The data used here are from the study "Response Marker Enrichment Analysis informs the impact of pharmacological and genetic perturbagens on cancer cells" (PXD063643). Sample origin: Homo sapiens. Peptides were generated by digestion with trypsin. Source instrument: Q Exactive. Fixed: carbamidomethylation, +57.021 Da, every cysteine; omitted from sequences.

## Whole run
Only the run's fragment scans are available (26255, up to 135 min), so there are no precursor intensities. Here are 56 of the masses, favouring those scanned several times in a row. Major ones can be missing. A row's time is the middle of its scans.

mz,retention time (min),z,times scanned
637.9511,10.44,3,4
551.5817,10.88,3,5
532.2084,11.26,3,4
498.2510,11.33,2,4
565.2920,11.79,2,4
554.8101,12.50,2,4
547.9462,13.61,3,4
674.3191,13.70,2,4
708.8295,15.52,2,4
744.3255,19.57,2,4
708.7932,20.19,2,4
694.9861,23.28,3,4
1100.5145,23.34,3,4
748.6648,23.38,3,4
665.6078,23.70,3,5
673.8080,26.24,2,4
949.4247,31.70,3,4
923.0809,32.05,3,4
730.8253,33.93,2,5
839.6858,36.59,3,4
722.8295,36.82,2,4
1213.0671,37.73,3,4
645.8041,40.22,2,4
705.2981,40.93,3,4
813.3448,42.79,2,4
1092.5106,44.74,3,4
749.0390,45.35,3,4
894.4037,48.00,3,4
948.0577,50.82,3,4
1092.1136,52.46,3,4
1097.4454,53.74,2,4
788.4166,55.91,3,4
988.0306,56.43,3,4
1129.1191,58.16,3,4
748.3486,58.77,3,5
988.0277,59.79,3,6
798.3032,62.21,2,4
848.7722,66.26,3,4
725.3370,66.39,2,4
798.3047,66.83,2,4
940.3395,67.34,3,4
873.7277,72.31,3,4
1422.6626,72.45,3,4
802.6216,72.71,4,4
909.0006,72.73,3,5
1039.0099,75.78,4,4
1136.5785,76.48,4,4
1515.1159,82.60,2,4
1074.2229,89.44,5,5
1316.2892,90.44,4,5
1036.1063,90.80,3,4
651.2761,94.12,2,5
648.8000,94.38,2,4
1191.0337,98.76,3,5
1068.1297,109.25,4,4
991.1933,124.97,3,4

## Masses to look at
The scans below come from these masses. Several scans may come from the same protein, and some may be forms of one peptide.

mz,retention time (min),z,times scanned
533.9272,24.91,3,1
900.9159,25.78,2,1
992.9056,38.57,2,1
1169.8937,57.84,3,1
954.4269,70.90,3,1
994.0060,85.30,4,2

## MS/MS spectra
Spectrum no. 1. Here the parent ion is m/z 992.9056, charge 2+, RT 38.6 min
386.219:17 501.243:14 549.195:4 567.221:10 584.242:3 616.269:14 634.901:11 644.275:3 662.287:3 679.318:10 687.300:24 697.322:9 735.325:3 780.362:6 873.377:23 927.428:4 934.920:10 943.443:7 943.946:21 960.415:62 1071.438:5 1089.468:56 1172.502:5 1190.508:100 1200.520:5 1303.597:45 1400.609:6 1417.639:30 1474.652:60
Fragment ions: 386.219 [y3], 501.243 [y4], 616.269 [y5], 687.300 [y6], 873.377 [y7], 960.415 [y8], 1089.468 [y9], 1190.508 [y10], 1303.597 [y11], 1417.639 [y12], 1474.652 [y13], 1071.438 [y9-18], 1172.502 [y10-18], 1400.609 [y12-17], 584.242 [b7-98], 697.322 [b8-98], 927.428 [b10-98], 1200.520 [b12-98]
Potential peptides:
1. GS(ph)ASQGNLTESWADDNPR (tentative)
2. GSAS(ph)QGNLTESWADDNPR (tentative)
Localization is not certain.

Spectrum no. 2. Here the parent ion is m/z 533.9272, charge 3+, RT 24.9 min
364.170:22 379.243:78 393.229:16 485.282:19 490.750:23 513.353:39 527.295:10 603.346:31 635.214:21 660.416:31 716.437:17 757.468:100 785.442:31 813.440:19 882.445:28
Fragment ions: 513.353 [y4], 660.416 [y5], 757.468 [y6], 379.243 [y6^2], 485.282 [y8^2]
Potential peptides:
1. HQPST(ph)PDPFLKPR (tentative)
2. HQPS(ph)TPDPFLKPR (speculative)
Localization is not certain.

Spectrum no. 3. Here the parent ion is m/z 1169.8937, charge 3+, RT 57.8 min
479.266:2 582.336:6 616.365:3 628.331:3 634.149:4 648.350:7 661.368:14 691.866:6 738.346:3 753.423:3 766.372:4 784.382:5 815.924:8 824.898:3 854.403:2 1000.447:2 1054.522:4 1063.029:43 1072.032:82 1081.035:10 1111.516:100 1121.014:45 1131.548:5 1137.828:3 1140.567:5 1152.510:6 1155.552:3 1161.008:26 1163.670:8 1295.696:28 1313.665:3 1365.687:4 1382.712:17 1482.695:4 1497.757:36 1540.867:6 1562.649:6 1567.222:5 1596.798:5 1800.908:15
Fragment ions: 616.365 [y6], 1295.696 [y13], 648.350 [y13^2], 1382.712 [y14], 691.866 [y14^2], 1497.757 [y15], 1596.798 [y16], 1800.908 [y18], 1063.029 [y21^2], 1313.665 [y26^2], 628.331 [b6], 1365.687 [y14-17], 1054.522 [y21-17^2], 784.382 [b8-98], 1131.548 [b11-98]
Potential peptides:
1. KEELGASS(ph)PSYGPPNLGFVDSPSSGTHLGGLELK (fair)
2. KEELGAS(ph)SPSYGPPNLGFVDSPSSGTHLGGLELK (speculative)
Localization is not certain.

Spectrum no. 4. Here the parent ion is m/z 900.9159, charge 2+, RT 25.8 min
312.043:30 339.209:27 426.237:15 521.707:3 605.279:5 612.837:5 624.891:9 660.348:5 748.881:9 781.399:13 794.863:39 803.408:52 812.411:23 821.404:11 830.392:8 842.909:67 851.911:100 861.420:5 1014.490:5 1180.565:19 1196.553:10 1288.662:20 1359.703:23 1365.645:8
Fragment ions: none made
Potential peptides: no peptide assigned

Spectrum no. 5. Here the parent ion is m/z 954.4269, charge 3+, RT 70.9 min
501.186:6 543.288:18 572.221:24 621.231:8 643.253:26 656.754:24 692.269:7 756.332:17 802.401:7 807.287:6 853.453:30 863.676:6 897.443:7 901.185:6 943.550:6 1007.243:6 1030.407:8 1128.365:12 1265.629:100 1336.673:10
Fragment ions: 543.288 [y5], 853.453 [y9], 1265.629 [y12], 1336.673 [y13], 1128.365 [b11], 802.401 [y17-17^2]
Potential peptides:
1. AAS(ph)GEDSTEEALAAAAAPWEGGPVPGVDR (speculative)
2. AASGEDS(ph)TEEALAAAAAPWEGGPVPGVDR (speculative)
3. AASGEDST(ph)EEALAAAAAPWEGGPVPGVDR (speculative)
Localization is not certain.

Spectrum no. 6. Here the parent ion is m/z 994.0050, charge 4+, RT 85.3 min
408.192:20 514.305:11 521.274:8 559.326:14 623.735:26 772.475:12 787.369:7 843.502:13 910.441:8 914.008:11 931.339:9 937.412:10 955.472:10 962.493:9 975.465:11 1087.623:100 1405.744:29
Fragment ions: 772.475 [y7], 843.502 [y8], 1087.623 [y10], 1405.744 [y14], 408.192 [b3], 521.274 [b4], 559.326 [int. PPPVPA]
Potential peptides:
1. YLMLPAPM(ox)LGSAETPPPVPAPGS(ph)PVSGSSPFATQVGVIR at M+1 (speculative)
2. YLMLPAPM(ox)LGSAET(ph)PPPVPAPGSPVSGSSPFATQVGVIR at M+1 (speculative)
3. YLMLPAPM(ox)LGS(ph)AETPPPVPAPGSPVSGSSPFATQVGVIR at M+1 (speculative)
Localization is not certain.

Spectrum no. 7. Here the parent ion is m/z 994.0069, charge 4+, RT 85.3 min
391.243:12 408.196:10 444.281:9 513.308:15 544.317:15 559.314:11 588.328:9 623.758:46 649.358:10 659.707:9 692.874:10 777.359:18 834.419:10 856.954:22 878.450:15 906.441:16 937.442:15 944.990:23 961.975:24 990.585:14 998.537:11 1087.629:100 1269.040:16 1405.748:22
Fragment ions: 990.585 [y9], 1087.629 [y10], 544.317 [y10^2], 1405.748 [y14], 961.975 [y19^2], 408.196 [b3]
Potential peptides:
1. YLMLPAPM(ox)LGSAETPPPVPAPGS(ph)PVSGSSPFATQVGVIR at M+1 (tentative)

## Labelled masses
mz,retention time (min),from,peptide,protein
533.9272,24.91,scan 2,HQPST(ph)PDPFLKPR (site uncertain),KMT2D
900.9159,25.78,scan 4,no label,-
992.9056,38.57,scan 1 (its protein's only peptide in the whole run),GS(ph)ASQGNLTESWADDNPR (site uncertain),SIGLEC7 (rests on one peptide)
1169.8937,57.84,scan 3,KEELGASS(ph)PSYGPPNLGFVDSPSSGTHLGGLELK (site uncertain),KMT2D
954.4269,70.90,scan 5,AAS(ph)GEDSTEEALAAAAAPWEGGPVPGVDR (only a guess),"WASHC2A, if the peptide is right"
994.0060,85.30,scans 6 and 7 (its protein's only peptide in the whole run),YLMLPAPM(ox)LGSAETPPPVPAPGS(ph)PVSGSSPFATQVGVIR at M+1 (uncertain),"TRIM24, if the peptide is right (rests on one peptide)"

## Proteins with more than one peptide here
- Scans 2 and 3: 2 peptides of Histone-lysine N-methyltransferase 2D (KMT2D, O14686). These scans cover residues 2236-2248 and 2289-2322 of its 5537 residues.